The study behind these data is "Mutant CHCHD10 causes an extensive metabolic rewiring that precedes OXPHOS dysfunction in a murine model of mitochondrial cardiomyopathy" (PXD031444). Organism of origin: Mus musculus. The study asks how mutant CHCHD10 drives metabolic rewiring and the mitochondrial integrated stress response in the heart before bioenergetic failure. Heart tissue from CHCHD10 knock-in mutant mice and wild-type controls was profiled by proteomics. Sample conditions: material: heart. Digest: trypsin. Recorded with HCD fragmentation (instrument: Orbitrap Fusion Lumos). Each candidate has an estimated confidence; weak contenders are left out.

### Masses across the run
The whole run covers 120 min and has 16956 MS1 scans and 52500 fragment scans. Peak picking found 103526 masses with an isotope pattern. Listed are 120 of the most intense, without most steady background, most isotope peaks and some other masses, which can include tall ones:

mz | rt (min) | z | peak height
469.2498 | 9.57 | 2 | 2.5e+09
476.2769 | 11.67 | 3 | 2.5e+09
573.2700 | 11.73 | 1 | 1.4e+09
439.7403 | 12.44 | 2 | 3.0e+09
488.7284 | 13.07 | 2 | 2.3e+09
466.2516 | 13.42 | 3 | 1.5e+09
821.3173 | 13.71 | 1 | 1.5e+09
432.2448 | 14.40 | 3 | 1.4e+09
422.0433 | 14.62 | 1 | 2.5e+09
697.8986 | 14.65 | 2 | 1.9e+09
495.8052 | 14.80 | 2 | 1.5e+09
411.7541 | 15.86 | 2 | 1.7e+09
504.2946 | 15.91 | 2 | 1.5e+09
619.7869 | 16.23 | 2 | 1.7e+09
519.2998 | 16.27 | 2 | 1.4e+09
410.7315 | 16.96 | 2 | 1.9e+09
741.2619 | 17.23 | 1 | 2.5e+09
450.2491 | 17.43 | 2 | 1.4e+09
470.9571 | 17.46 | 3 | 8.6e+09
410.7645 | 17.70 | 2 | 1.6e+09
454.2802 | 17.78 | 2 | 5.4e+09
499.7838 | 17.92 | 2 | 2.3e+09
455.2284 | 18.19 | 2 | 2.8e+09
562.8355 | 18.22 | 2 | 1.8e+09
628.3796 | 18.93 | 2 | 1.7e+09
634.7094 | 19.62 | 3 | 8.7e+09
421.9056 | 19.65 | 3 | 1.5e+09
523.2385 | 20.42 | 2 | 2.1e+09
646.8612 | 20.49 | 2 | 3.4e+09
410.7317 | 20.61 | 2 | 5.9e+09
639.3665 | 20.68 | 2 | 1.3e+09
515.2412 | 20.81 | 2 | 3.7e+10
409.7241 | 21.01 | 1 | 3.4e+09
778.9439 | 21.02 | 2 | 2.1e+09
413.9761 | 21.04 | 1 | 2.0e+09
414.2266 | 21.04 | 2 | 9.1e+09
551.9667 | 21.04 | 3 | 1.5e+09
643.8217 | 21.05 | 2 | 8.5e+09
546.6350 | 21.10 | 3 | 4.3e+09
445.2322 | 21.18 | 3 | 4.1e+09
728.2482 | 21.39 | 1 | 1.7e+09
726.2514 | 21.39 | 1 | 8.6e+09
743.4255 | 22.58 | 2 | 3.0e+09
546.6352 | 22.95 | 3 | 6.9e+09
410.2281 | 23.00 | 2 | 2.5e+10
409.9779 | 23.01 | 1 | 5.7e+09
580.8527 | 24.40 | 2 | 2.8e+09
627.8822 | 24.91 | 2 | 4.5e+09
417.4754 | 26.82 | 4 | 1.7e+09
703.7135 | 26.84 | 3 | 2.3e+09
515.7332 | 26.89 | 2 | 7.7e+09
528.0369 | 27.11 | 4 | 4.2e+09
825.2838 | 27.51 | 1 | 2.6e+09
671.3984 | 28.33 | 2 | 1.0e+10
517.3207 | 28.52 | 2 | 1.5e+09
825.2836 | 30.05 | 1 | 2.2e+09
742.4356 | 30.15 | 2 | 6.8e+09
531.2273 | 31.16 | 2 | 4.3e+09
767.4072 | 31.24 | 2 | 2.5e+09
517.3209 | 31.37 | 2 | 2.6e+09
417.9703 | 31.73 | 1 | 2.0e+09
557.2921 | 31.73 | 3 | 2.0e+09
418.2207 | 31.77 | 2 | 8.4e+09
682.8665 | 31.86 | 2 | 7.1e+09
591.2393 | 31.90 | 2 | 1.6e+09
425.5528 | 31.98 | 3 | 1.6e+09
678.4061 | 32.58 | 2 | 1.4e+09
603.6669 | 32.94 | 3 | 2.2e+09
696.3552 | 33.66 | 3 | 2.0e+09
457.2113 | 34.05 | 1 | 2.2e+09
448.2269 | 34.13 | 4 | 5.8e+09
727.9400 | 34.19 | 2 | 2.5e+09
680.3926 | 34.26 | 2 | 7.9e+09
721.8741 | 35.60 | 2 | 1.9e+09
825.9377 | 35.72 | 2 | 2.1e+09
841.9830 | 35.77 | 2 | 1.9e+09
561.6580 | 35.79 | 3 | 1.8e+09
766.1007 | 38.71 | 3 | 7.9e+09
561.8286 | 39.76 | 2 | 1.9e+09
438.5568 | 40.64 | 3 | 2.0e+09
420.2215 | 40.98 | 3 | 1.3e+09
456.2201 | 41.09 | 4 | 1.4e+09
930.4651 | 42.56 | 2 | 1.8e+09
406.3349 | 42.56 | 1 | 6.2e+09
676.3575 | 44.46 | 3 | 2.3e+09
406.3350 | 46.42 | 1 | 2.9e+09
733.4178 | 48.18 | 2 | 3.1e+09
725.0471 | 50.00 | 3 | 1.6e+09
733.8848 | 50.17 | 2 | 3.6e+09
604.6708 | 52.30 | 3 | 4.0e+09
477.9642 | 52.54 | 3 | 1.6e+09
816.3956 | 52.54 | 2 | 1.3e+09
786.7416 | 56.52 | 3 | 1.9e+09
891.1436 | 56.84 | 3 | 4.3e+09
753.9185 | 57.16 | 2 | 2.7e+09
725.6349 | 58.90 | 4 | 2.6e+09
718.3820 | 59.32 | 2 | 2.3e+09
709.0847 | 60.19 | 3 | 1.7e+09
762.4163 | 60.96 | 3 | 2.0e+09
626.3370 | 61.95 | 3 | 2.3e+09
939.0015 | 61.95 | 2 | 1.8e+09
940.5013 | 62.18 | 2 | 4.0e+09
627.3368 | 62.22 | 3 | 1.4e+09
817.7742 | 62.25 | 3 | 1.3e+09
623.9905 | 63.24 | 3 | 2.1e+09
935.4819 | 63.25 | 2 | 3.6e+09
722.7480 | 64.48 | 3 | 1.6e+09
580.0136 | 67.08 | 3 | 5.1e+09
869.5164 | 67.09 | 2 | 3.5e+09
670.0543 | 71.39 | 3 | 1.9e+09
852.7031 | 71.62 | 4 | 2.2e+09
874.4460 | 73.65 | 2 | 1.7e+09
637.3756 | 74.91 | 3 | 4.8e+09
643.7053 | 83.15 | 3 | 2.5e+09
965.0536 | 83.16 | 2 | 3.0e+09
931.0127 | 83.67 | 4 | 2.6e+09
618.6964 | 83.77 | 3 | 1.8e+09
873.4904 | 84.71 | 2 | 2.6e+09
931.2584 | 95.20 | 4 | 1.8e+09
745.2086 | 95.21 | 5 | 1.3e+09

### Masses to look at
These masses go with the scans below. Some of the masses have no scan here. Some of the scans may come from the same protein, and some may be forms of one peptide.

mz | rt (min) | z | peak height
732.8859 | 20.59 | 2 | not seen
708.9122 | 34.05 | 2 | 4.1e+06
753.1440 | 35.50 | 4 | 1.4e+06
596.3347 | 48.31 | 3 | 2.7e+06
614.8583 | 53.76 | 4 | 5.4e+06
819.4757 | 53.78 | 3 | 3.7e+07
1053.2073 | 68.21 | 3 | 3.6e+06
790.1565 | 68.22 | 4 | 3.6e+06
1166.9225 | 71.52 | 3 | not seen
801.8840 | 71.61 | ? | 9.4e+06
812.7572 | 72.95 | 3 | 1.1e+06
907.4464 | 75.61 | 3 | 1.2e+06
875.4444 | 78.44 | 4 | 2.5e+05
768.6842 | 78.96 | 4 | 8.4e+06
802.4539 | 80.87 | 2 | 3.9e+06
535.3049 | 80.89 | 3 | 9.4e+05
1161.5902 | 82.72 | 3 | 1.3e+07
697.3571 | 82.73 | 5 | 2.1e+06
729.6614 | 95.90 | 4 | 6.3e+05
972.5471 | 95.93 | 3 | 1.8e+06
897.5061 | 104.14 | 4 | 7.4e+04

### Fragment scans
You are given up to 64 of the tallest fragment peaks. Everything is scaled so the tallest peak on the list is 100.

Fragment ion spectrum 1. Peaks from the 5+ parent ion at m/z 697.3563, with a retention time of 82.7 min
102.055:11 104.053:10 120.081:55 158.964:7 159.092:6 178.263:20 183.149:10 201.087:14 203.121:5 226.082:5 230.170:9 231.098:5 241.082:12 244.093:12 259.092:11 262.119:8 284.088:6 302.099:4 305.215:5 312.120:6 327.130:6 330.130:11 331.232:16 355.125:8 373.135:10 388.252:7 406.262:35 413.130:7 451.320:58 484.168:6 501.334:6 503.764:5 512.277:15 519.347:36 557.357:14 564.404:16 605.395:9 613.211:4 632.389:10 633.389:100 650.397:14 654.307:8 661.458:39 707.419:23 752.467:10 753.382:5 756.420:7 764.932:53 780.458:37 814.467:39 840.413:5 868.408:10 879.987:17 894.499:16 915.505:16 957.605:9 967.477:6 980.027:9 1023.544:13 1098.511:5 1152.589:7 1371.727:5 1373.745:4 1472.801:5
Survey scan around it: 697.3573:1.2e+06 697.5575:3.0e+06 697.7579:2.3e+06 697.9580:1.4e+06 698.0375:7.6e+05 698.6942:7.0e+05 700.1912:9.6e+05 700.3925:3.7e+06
Fragment annotation: immonium E 102.055, immonium M 104.053, immonium F 120.081, immonium W 159.092, AE internal 201.087, NE-H2O internal 226.082, EE-CO internal 231.098, EE-H2O internal 241.082, NE internal 244.093, EE internal 259.092, NF internal 262.119, EGD-H2O internal 284.088, EGD internal 302.099, intact tag 305.215, AEE-H2O internal 312.120, AEE internal 330.130, y3++ 331.232, NEE-H2O internal 355.125, NEE internal 373.135, b1 406.262, y1 451.320, b2-H2O 501.334, b2 519.347, y7++ 557.357, y2 564.404, a3 605.395, b3 633.389, y8++ 650.397, y3 661.458, y9++ 707.419, a4 752.467, y10-NH3++ 756.420, y10++ 764.932, b4 780.458, y11++ 814.467, y12++ 879.987, b5 894.499, y13++ 915.505, y6 957.605, y14++ 980.027, b6 1023.544, b7 1152.589
Peptide: (+304.21)-TLNFNEEGDAEEAMVDNWRPAQPLK(+304.21) - 0.99
From: Carbonic anhydrase 2 (Ca2, P00920)

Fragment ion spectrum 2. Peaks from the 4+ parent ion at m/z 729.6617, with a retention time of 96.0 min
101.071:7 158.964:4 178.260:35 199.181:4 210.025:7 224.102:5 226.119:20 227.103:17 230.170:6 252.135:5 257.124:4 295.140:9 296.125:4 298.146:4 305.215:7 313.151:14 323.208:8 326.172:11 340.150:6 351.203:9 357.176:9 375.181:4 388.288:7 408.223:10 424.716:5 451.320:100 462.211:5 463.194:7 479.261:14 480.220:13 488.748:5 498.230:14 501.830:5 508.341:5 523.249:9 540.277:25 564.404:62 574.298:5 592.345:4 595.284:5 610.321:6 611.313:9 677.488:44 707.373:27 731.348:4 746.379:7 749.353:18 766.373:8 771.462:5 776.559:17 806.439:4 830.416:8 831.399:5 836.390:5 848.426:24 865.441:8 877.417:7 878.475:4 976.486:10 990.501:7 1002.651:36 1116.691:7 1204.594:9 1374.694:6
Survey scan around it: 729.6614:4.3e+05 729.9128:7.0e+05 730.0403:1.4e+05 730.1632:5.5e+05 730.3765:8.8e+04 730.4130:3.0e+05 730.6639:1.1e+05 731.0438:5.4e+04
Fragment annotation: a1 101.071, PQ internal 226.119, PE internal 227.103, PPG internal 252.135, b2 257.124, PQS-H2O internal 295.140, intact tag 305.215, PQS internal 313.151, PEV internal 326.172, PPGV internal 351.203, QLD internal 357.176, y1 451.320, PPGVQ internal 479.261, b5-H2O 480.220, b5 498.230, y6++ 501.830, PQSLN internal 540.277, y2 564.404, PPGVQL internal 592.345, b6 595.284, PGVQLD internal 610.321, y3 677.488, b8-H2O 731.348, b8 749.353, y11++ 771.462, y4 776.559, b9-H2O 830.416, b9-NH3 831.399, b9 848.426, b10 976.486, y6 1002.651, y7 1116.691, b12 1204.594, b14 1374.694
Peptide: QQGPSPPGVQLDVAPQSLNPEVLLK(+304.21) - 0.99
From: Bcl-2-like protein 13 (Bcl2l13, P59017)

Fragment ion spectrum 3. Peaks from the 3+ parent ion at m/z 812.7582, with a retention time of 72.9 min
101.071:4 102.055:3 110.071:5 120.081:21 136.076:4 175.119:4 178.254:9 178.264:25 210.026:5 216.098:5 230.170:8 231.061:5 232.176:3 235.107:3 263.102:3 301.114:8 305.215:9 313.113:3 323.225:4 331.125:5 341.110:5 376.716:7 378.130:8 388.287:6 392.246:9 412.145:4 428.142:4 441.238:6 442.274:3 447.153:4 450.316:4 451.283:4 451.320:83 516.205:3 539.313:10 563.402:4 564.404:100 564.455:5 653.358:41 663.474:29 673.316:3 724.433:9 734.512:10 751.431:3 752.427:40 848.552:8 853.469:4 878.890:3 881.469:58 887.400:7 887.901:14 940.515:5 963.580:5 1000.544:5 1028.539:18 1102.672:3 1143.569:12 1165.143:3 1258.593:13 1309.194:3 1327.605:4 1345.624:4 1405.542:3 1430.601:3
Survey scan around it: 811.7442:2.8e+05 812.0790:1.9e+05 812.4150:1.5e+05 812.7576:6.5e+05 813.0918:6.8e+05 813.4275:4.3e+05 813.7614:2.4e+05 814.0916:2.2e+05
Fragment annotation: immonium Q 101.071, immonium E 102.055, immonium F 120.081, SQ internal 216.098, DD internal 231.061, FD-CO internal 235.107, FD internal 263.102, DNA internal 301.114, intact tag 305.215, DSQ-H2O internal 313.113, DSQ internal 331.125, FDD internal 378.130, b1 392.246, y1 451.320, b2 539.313, y2 564.404, b3 653.358, y3 663.474, a4 724.433, y4 734.512, b4 752.427, y5 848.552, a5 853.469, b5 881.469, y6 963.580, a6 1000.544, b6 1028.539, b7 1143.569, b8 1258.593, b9-H2O 1327.605, b9 1345.624
Peptide: (+304.21)-SFNVEFDDSQDNAVLK(+304.21) - 0.99
From: Carbonic anhydrase 2 (Ca2, P00920)

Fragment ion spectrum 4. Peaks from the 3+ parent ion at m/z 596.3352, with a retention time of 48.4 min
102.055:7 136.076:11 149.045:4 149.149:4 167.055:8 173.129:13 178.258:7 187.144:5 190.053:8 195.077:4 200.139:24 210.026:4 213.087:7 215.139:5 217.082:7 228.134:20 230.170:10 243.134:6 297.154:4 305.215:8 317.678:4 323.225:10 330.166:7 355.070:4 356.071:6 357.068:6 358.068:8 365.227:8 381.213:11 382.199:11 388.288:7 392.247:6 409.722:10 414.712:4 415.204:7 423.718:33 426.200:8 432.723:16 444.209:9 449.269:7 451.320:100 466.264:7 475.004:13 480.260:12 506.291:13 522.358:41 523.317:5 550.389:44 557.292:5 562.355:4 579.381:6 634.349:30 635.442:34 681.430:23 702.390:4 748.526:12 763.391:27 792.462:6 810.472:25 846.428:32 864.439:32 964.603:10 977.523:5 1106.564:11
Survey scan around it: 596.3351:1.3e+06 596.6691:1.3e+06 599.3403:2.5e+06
Fragment annotation: immonium E 102.055, TI-CO internal 187.144, TI internal 215.139, IE internal 243.134, intact tag 305.215, b1 392.247, b2 449.269, y1 451.320, b3 506.291, y2 550.389, b4 634.349, y3 681.430, b5 763.391, y4-H2O 792.462, y4 810.472, b6-H2O 846.428, b6 864.439, b7 977.523, b8 1106.564
Peptide: (+304.21)-SGGQETIEMVK(+304.21) - 0.99
From: Desmocollin-2 (Dsc2, P55292)

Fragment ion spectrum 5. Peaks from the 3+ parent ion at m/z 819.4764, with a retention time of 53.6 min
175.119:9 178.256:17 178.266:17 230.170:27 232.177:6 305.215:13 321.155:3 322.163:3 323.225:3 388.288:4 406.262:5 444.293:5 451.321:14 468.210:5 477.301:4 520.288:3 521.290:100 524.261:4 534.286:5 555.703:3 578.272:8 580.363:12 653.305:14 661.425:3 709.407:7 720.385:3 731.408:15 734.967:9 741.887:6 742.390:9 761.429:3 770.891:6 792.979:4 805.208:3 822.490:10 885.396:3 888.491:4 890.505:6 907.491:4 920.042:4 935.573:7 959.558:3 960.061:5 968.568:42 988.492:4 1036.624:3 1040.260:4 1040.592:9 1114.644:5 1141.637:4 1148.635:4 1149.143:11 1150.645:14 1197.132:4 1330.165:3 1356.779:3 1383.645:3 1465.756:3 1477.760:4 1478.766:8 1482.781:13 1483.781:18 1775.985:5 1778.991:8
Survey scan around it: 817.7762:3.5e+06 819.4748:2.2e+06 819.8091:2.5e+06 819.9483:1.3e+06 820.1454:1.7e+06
Fragment annotation: intact tag 305.215, b1 406.262, y1 451.321, PPSAD internal 468.210, b2 521.290, y2 580.363, y3 709.407, y7++ 734.967, b9++ 761.429, y4 822.490, y11++ 920.042, y5 935.573, y12-H2O++ 959.558, y12-NH3++ 960.061, y12++ 968.568, b7 988.492, y6 1036.624
Peptide: (+304.21)-TDPPSADK(+304.21)TLLEEK(+304.21) - 0.99
From: GrpE protein homolog 1, mitochondrial (Grpel1, Q99LP6)

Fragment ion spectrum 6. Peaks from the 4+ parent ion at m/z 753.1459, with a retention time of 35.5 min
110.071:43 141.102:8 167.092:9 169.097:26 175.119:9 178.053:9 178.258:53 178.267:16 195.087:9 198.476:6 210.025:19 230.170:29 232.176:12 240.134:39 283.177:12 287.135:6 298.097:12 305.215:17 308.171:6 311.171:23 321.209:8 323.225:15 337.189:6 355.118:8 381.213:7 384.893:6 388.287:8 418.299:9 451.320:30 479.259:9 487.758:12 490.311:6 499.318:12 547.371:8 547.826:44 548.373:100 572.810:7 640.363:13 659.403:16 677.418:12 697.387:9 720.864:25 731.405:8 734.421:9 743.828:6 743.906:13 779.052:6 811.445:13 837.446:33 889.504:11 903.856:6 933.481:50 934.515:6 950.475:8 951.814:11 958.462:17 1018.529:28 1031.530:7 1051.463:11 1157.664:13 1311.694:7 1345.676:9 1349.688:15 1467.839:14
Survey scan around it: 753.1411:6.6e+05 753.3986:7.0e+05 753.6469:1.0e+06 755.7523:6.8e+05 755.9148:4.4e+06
Fragment annotation: immonium H 110.071, GH-CO internal 167.092, GH internal 195.087, HC(+57.02) internal 298.097, intact tag 305.215, LGH internal 308.171, GHC(+57.02) internal 355.118, y1 451.320, y5++ 487.758, b3++ 490.311, b4++ 547.826, y2 548.373, y7++ 572.810, b6++ 640.363, y3-H2O 659.403, y3 677.418, b7++ 697.387, b9++ 811.445, y4 837.446, b11++ 933.481, y14++ 958.462, b13++ 1018.529, y6 1031.530
Peptide: (+304.21)-QK(+304.21)NN(+0.98)GQNLDEDLGHC(+57.02)EPK(+304.21) - 0.98
From: GrpE protein homolog 1, mitochondrial (Grpel1, Q99LP6)

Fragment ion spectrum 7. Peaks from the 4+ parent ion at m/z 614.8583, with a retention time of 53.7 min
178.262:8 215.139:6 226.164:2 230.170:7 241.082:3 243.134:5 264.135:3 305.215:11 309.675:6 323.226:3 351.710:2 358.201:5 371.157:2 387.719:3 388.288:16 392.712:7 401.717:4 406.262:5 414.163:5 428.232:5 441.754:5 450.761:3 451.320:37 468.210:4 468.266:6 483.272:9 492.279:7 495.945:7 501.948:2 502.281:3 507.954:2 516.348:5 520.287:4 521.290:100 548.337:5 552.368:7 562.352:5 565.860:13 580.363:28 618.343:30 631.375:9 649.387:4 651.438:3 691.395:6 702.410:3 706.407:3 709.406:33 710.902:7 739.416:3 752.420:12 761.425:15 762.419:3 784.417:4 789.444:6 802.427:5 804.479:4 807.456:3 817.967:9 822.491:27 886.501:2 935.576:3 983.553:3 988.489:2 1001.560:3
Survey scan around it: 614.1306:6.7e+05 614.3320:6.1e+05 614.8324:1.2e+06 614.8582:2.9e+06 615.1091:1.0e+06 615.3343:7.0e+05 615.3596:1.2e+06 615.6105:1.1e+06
Same neutral mass as scan 5, in a different charge state and at about the same time. Recurring here: that scan's b2, b7, b9++, y1, y2, y3, y4 and y5.
Fragment annotation: TL internal 215.139, y1++ 226.164, LE internal 243.134, intact tag 305.215, PSAD internal 371.157, b1 406.262, y1 451.320, PPSAD internal 468.210, b2 521.290, DK(+304.21) internal 548.337, y2-H2O 562.352, y2 580.363, b3 618.343, DK(+304.21)T-H2O internal 631.375, DK(+304.21)T internal 649.387, y3-H2O 691.395, SADK(+304.21) internal 706.407, y3 709.406, b8++ 710.902, b9-H2O++ 752.420, b9++ 761.425, b5-H2O 784.417, b5 802.427, y4-H2O 804.479, b10++ 817.967, y4 822.491, y5 935.576, b7 988.489
Peptide: (+304.21)-TDPPSADK(+304.21)TLLEEK(+304.21) - 0.99
From: GrpE protein homolog 1, mitochondrial (Grpel1, Q99LP6)

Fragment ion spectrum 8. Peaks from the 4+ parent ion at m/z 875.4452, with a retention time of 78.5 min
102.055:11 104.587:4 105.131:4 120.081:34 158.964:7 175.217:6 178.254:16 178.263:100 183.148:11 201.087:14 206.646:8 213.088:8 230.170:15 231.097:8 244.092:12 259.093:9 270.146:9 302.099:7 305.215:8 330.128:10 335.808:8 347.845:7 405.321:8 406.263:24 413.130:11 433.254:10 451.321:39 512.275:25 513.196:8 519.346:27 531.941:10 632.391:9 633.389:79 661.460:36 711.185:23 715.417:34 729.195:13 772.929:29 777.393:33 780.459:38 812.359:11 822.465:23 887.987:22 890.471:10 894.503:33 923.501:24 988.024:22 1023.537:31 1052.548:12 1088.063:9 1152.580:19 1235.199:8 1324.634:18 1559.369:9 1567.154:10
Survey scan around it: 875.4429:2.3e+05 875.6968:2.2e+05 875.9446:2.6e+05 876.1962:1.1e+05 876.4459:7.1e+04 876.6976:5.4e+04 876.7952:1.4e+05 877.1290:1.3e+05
Against scan 1, the neutral mass is about 16.01 Da heavier. Recurring here: that scan's b2, b3, b4, b5, b6, b7, y1 and y3. Moved by the same mass, divided by the ion's charge: that scan's y9++ to 715.417, y10++ to 772.929, y11++ to 822.465, y12++ to 887.987, y13++ to 923.501.
Fragment annotation: immonium E 102.055, immonium F 120.081, AE internal 201.087, EE-CO internal 231.097, NE internal 244.092, EE internal 259.093, EGD internal 302.099, intact tag 305.215, AEE internal 330.128, b1 406.263, y1 451.321, b2 519.346, b3 633.389, y3 661.460, y9++ 715.417, y10++ 772.929, b4 780.459, y11++ 822.465, y12++ 887.987, b5 894.503, y13++ 923.501, y14++ 988.024, b6 1023.537, y15++ 1052.548, y16++ 1088.063, b7 1152.580, b9 1324.634
Peptide: (+304.21)-TLNFNEEGDAEEAMVDNW(+15.99)RPAQPLK(+304.21) - 0.75 / (+304.21)-TLNFNEEGDAEEAM(+15.99)VDNWRPAQPLK(+304.21) - 0.10 / (+304.21)-TLNFNEEGDAEEAMVDNWRP(+15.99)AQPLK(+304.21) - 0.10
From: Carbonic anhydrase 2 (Ca2, P00920)

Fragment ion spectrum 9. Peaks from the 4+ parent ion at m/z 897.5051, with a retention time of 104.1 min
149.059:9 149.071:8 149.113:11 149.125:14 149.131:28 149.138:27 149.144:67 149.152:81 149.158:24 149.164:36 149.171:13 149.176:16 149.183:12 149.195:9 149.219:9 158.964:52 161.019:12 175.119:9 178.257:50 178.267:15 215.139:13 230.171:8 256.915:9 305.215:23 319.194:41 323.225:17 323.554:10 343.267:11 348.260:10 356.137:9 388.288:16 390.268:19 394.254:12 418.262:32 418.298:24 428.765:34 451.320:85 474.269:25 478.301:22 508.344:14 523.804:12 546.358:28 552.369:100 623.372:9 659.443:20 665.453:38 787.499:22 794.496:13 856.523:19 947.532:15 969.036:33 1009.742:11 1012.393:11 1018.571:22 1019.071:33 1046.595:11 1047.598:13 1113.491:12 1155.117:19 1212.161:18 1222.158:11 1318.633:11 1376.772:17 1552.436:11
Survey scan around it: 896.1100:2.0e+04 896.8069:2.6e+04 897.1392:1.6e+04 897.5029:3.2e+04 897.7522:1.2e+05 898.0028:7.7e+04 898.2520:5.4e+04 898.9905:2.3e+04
Fragment annotation: intact tag 305.215, b1 418.298, y1 451.320, b2 546.358, y2 552.369, b3 659.443, y3 665.453, b4 787.499, y4 794.496, b5 947.532, b11++ 969.036, b12++ 1018.571, b12++ isotope 1019.071, b6 1046.595, b6 isotope 1047.598, b15++ 1155.117
Peptide: (+304.21)-LQIQC(+57.02)VVEDDK(+304.21)VGTDLLEEEITK(+304.21) - 0.90
From: Elongation factor 1-delta (Eef1d, P57776)

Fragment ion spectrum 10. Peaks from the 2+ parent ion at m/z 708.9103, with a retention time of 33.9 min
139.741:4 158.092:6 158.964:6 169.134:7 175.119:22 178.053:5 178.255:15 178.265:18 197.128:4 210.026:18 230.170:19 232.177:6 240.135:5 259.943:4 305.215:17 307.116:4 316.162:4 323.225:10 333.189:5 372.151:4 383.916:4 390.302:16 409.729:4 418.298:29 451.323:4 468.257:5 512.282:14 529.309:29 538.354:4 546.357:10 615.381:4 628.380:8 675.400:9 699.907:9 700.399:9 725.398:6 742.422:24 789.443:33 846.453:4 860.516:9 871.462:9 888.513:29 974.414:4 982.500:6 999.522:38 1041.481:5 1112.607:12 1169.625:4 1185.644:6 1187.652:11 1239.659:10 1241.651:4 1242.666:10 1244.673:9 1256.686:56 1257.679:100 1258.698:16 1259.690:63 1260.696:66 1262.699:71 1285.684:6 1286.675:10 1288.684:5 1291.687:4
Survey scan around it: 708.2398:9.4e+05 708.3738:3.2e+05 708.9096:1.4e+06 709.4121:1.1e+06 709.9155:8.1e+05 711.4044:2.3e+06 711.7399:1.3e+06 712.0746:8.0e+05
Fragment annotation: y1-NH3 158.092, y1 175.119, intact tag 305.215, y3-NH3 316.162, y3 333.189, QEN internal 372.151, a1 390.302, b1 418.298, y5-NH3 512.282, y5 529.309, b2 546.357, y6 628.380, b3 675.400, precursor-H2O++ 699.907, precursor-NH3++ 700.399, y7-NH3 725.398, y7 742.422, b4 789.443, a5 860.516, y8 871.462, b5 888.513, y9-NH3 982.500, y9 999.522
Peptide: (+304.21)-IQENVPVGTR - 0.99
From: Desmocollin-2 (Dsc2, P55292)

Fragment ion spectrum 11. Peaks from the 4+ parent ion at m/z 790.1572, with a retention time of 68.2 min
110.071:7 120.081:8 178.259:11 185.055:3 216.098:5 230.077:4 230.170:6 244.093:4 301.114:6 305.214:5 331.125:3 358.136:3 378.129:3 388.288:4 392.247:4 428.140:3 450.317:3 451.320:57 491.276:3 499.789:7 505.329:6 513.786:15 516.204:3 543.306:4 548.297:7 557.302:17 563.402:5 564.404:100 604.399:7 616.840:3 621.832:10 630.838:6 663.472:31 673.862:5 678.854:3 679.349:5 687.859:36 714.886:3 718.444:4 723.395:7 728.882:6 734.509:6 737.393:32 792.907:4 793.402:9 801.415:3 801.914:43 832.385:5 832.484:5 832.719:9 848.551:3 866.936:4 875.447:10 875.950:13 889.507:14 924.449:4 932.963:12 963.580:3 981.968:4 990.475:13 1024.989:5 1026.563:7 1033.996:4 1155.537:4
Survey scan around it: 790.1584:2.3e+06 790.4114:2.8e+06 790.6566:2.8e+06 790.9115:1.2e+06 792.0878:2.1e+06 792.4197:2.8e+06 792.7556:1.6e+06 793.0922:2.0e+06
Compared with scan 3, the neutral mass is about 721.35 Da heavier. Shared peaks include that scan's b1, y1, y2, y3, y4, y5 and y6.
Fragment annotation: immonium H 110.071, immonium F 120.081, SQ internal 216.098, DN internal 230.077, QD internal 244.093, DNA internal 301.114, intact tag 305.214, DSQ internal 331.125, QDN internal 358.136, FDD internal 378.129, b1 392.247, y1 451.320, b2 505.329, b7++ 513.786, b8-H2O++ 548.297, b8++ 557.302, y2 564.404, b3 604.399, b9-H2O++ 621.832, b9++ 630.838, y3 663.472, b10-H2O++ 678.854, b10-NH3++ 679.349, b10++ 687.859, b4 718.444, b11-NH3++ 728.882, y4 734.509, b11++ 737.393, b12-H2O++ 792.907, b12-NH3++ 793.402, b12++ 801.914, b5 832.484, y5 848.551, b13-NH3++ 866.936, b13++ 875.447, b13++ isotope 875.950, b6 889.507, b14-NH3++ 924.449, b14++ 932.963, y6 963.580, b15-NH3++ 981.968, b15++ 990.475, b16-H2O++ 1024.989, b7 1026.563, b16++ 1033.996, b18++ 1155.537
Peptide: (+304.21)-SIVNNGHSFNVEFDDSQDNAVLK(+304.21) - 0.99
From: Carbonic anhydrase 2 (Ca2, P00920)

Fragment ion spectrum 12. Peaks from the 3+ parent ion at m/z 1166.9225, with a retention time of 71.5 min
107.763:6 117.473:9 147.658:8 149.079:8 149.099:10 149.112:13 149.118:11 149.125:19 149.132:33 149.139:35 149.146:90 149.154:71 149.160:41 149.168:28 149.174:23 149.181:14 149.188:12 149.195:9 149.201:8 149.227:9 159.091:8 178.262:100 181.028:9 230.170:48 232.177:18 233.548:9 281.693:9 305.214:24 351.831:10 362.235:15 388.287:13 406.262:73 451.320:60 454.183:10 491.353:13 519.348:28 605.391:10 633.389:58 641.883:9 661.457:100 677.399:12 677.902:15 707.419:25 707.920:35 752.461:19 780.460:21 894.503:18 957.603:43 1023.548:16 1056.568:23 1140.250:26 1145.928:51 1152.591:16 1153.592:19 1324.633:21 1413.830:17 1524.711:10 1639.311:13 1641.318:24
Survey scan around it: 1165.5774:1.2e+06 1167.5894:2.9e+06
Compared with scan 1, this peptide measures about 16.00 Da heavier. Shared peaks include that scan's b4, b5, b6, b7, y1, y3, y6 and y9++.
Fragment annotation: immonium W 159.091, intact tag 305.214, b1 406.262, y1 451.320, a2 491.353, b2 519.348, a3 605.391, b3 633.389, y8-NH3++ 641.883, y3 661.457, y9++ 707.419, y9++ isotope 707.920, a4 752.461, b4 780.460, b5 894.503, y6 957.603, b6 1023.548, b7 1152.591, b7 isotope 1153.592, b9 1324.633, y9 1413.830, b11 1524.711
Peptide: (+304.21)-TLNFNEEGDAEEAM(+15.99)VDNWRPAQPLK(+304.21) - 0.99
From: Carbonic anhydrase 2 (Ca2, P00920)

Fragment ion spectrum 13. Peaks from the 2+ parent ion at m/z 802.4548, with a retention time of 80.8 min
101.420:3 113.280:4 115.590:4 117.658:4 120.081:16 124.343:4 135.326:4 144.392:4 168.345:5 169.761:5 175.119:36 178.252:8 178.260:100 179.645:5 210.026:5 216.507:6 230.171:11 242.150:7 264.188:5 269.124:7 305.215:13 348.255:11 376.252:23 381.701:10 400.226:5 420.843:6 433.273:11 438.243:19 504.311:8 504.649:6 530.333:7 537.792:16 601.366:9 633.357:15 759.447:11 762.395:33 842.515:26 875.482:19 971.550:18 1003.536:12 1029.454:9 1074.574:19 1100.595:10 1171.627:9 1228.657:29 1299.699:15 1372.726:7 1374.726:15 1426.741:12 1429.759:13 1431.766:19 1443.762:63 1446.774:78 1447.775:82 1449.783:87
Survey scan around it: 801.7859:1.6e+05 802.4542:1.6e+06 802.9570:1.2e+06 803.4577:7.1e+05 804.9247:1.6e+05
Fragment annotation: y1 175.119, intact tag 305.215, a1 348.255, b1 376.252, b2 433.273, b3 504.311, y4 530.333, y5 601.366, b4 633.357, b5 762.395, y7 842.515, b6 875.482, y8 971.550, b7 1003.536, b8 1074.574, y9 1100.595, y10 1171.627, y11 1228.657
Peptide: (+304.21)-AGAEELQALLER - 0.99
From: E3 ubiquitin-protein ligase UBR3 (Ubr3, Q5U430)

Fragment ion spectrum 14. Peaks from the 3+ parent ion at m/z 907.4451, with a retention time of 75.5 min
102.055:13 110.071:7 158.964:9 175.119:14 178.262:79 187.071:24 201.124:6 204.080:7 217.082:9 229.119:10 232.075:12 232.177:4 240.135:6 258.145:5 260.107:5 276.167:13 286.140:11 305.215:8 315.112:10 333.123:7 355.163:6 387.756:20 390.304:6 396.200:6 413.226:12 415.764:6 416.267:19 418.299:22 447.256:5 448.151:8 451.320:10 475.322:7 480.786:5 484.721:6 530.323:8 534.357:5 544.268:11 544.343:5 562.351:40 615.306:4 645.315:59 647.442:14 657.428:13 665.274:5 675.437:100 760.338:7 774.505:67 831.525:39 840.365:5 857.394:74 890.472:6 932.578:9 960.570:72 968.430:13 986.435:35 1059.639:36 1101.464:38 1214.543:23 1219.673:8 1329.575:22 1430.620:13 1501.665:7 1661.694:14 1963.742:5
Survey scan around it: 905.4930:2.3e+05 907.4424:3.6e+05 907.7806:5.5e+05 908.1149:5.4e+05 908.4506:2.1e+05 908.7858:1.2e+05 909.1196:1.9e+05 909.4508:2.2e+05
Fragment annotation: immonium E 102.055, immonium H 110.071, y1 175.119, GE internal 187.071, SI internal 201.124, C(+57.02)A-CO internal 204.080, TD internal 217.082, EV internal 229.119, C(+57.02)A internal 232.075, GSI-H2O internal 240.135, GSI internal 258.145, VC(+57.02) internal 260.107, y2 276.167, VGE internal 286.140, intact tag 305.215, C(+57.02)AT-H2O internal 315.112, C(+57.02)AT internal 333.123, a1 390.304, y3-NH3 396.200, y3 413.226, b1 418.299, C(+57.02)ATD internal 448.151, b2 475.322, y8-H2O++ 484.721, a3 534.357, y4 544.268, b3-H2O 544.343, b3 562.351, y5 645.315, a4 647.442, b4-H2O 657.428, b4 675.437, y6 760.338, b5 774.505, b6 831.525, y7-NH3 840.365, y7 857.394, a7 932.578, b7 960.570, y8-H2O 968.430, y8 986.435, b8 1059.639, y9 1101.464, y10 1214.543, b9 1219.673, y11 1329.575, y12 1430.620, y13 1501.665, y14 1661.694
Peptide: (+304.21)-IGSIVGEVC(+57.02)ATDLDEPDTMHTR - 0.99
From: Desmocollin-2 (Dsc2, P55292)

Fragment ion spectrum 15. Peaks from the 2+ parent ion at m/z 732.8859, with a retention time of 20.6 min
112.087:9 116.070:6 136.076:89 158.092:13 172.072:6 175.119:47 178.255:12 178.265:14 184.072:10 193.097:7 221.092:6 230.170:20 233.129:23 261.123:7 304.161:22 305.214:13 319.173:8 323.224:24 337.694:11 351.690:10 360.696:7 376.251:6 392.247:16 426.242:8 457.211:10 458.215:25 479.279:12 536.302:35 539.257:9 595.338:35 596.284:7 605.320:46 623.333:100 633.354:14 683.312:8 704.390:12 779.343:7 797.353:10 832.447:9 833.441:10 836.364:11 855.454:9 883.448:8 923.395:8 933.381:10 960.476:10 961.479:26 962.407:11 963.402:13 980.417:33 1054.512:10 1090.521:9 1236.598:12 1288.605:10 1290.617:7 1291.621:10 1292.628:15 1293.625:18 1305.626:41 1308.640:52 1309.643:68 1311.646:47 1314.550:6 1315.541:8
Fragment annotation: immonium R-NH3 112.087, y1-NH3 158.092, y1 175.119, y2 304.161, intact tag 305.214, b1 376.251, b4 633.354, b5 704.390, b6 832.447, y9 960.476
Peptide: (+304.21)-AEGAAQLSEER - 0.90
From: Bcl-2-like protein 13 (Bcl2l13, P59017)

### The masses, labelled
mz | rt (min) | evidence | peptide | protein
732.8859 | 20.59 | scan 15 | (+304.21)-AEGAAQLSEER | Bcl2l13
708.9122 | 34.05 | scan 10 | (+304.21)-IQENVPVGTR | Dsc2
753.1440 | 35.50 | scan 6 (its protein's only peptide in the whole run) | (+304.21)-QK(+304.21)NN(+0.98)GQNLDEDLGHC(+57.02)EPK(+304.21) | Grpel1 (rests on one peptide)
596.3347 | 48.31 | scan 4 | (+304.21)-SGGQETIEMVK(+304.21) | Dsc2
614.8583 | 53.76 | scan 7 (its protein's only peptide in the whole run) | (+304.21)-TDPPSADK(+304.21)TLLEEK(+304.21) | Grpel1 (rests on one peptide)
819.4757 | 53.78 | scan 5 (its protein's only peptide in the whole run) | (+304.21)-TDPPSADK(+304.21)TLLEEK(+304.21) | Grpel1 (rests on one peptide)
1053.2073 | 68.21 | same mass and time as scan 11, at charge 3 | (+304.21)-SIVNNGHSFNVEFDDSQDNAVLK(+304.21) | Ca2
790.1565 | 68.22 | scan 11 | (+304.21)-SIVNNGHSFNVEFDDSQDNAVLK(+304.21) | Ca2
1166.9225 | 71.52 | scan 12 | (+304.21)-TLNFNEEGDAEEAM(+15.99)VDNWRPAQPLK(+304.21) | Ca2
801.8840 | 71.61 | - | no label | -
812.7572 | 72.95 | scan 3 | (+304.21)-SFNVEFDDSQDNAVLK(+304.21) | Ca2
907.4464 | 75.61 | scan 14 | (+304.21)-IGSIVGEVC(+57.02)ATDLDEPDTMHTR | Dsc2
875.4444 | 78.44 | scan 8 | (+304.21)-TLNFNEEGDAEEAMVDNW(+15.99)RPAQPLK(+304.21) (site uncertain) | Ca2
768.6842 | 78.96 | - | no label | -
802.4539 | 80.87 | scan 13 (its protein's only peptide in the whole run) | (+304.21)-AGAEELQALLER | Ubr3 (rests on one peptide)
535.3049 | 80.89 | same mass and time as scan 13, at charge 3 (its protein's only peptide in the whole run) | (+304.21)-AGAEELQALLER | Ubr3 (rests on one peptide)
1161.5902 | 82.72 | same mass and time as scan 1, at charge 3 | (+304.21)-TLNFNEEGDAEEAMVDNWRPAQPLK(+304.21) | Ca2
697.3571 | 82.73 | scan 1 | (+304.21)-TLNFNEEGDAEEAMVDNWRPAQPLK(+304.21) | Ca2
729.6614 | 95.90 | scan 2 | QQGPSPPGVQLDVAPQSLNPEVLLK(+304.21) | Bcl2l13
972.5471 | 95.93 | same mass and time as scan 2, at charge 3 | QQGPSPPGVQLDVAPQSLNPEVLLK(+304.21) | Bcl2l13
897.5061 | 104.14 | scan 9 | (+304.21)-LQIQC(+57.02)VVEDDK(+304.21)VGTDLLEEEITK(+304.21) | Eef1d

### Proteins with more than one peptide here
- Scans 1, 3, 8, 11 and 12: 3 peptides of Carbonic anhydrase 2 (Ca2, P00920). These scans cover residues 58-80 and 227-251 of its 260 residues.
- Scans 2 and 15: 2 peptides of Bcl-2-like protein 13 (Bcl2l13, P59017). These scans cover residues 31-55 and 370-380 of its 434 residues.
- Scans 4, 10 and 14: 3 peptides of Desmocollin-2 (Dsc2, P55292). These scans cover residues 258-279, 480-489 and 778-788 of its 902 residues.
- Scans 5, 6 and 7: 2 peptides of GrpE protein homolog 1, mitochondrial (Grpel1, Q99LP6). These scans cover residues 33-64 of its 217 residues.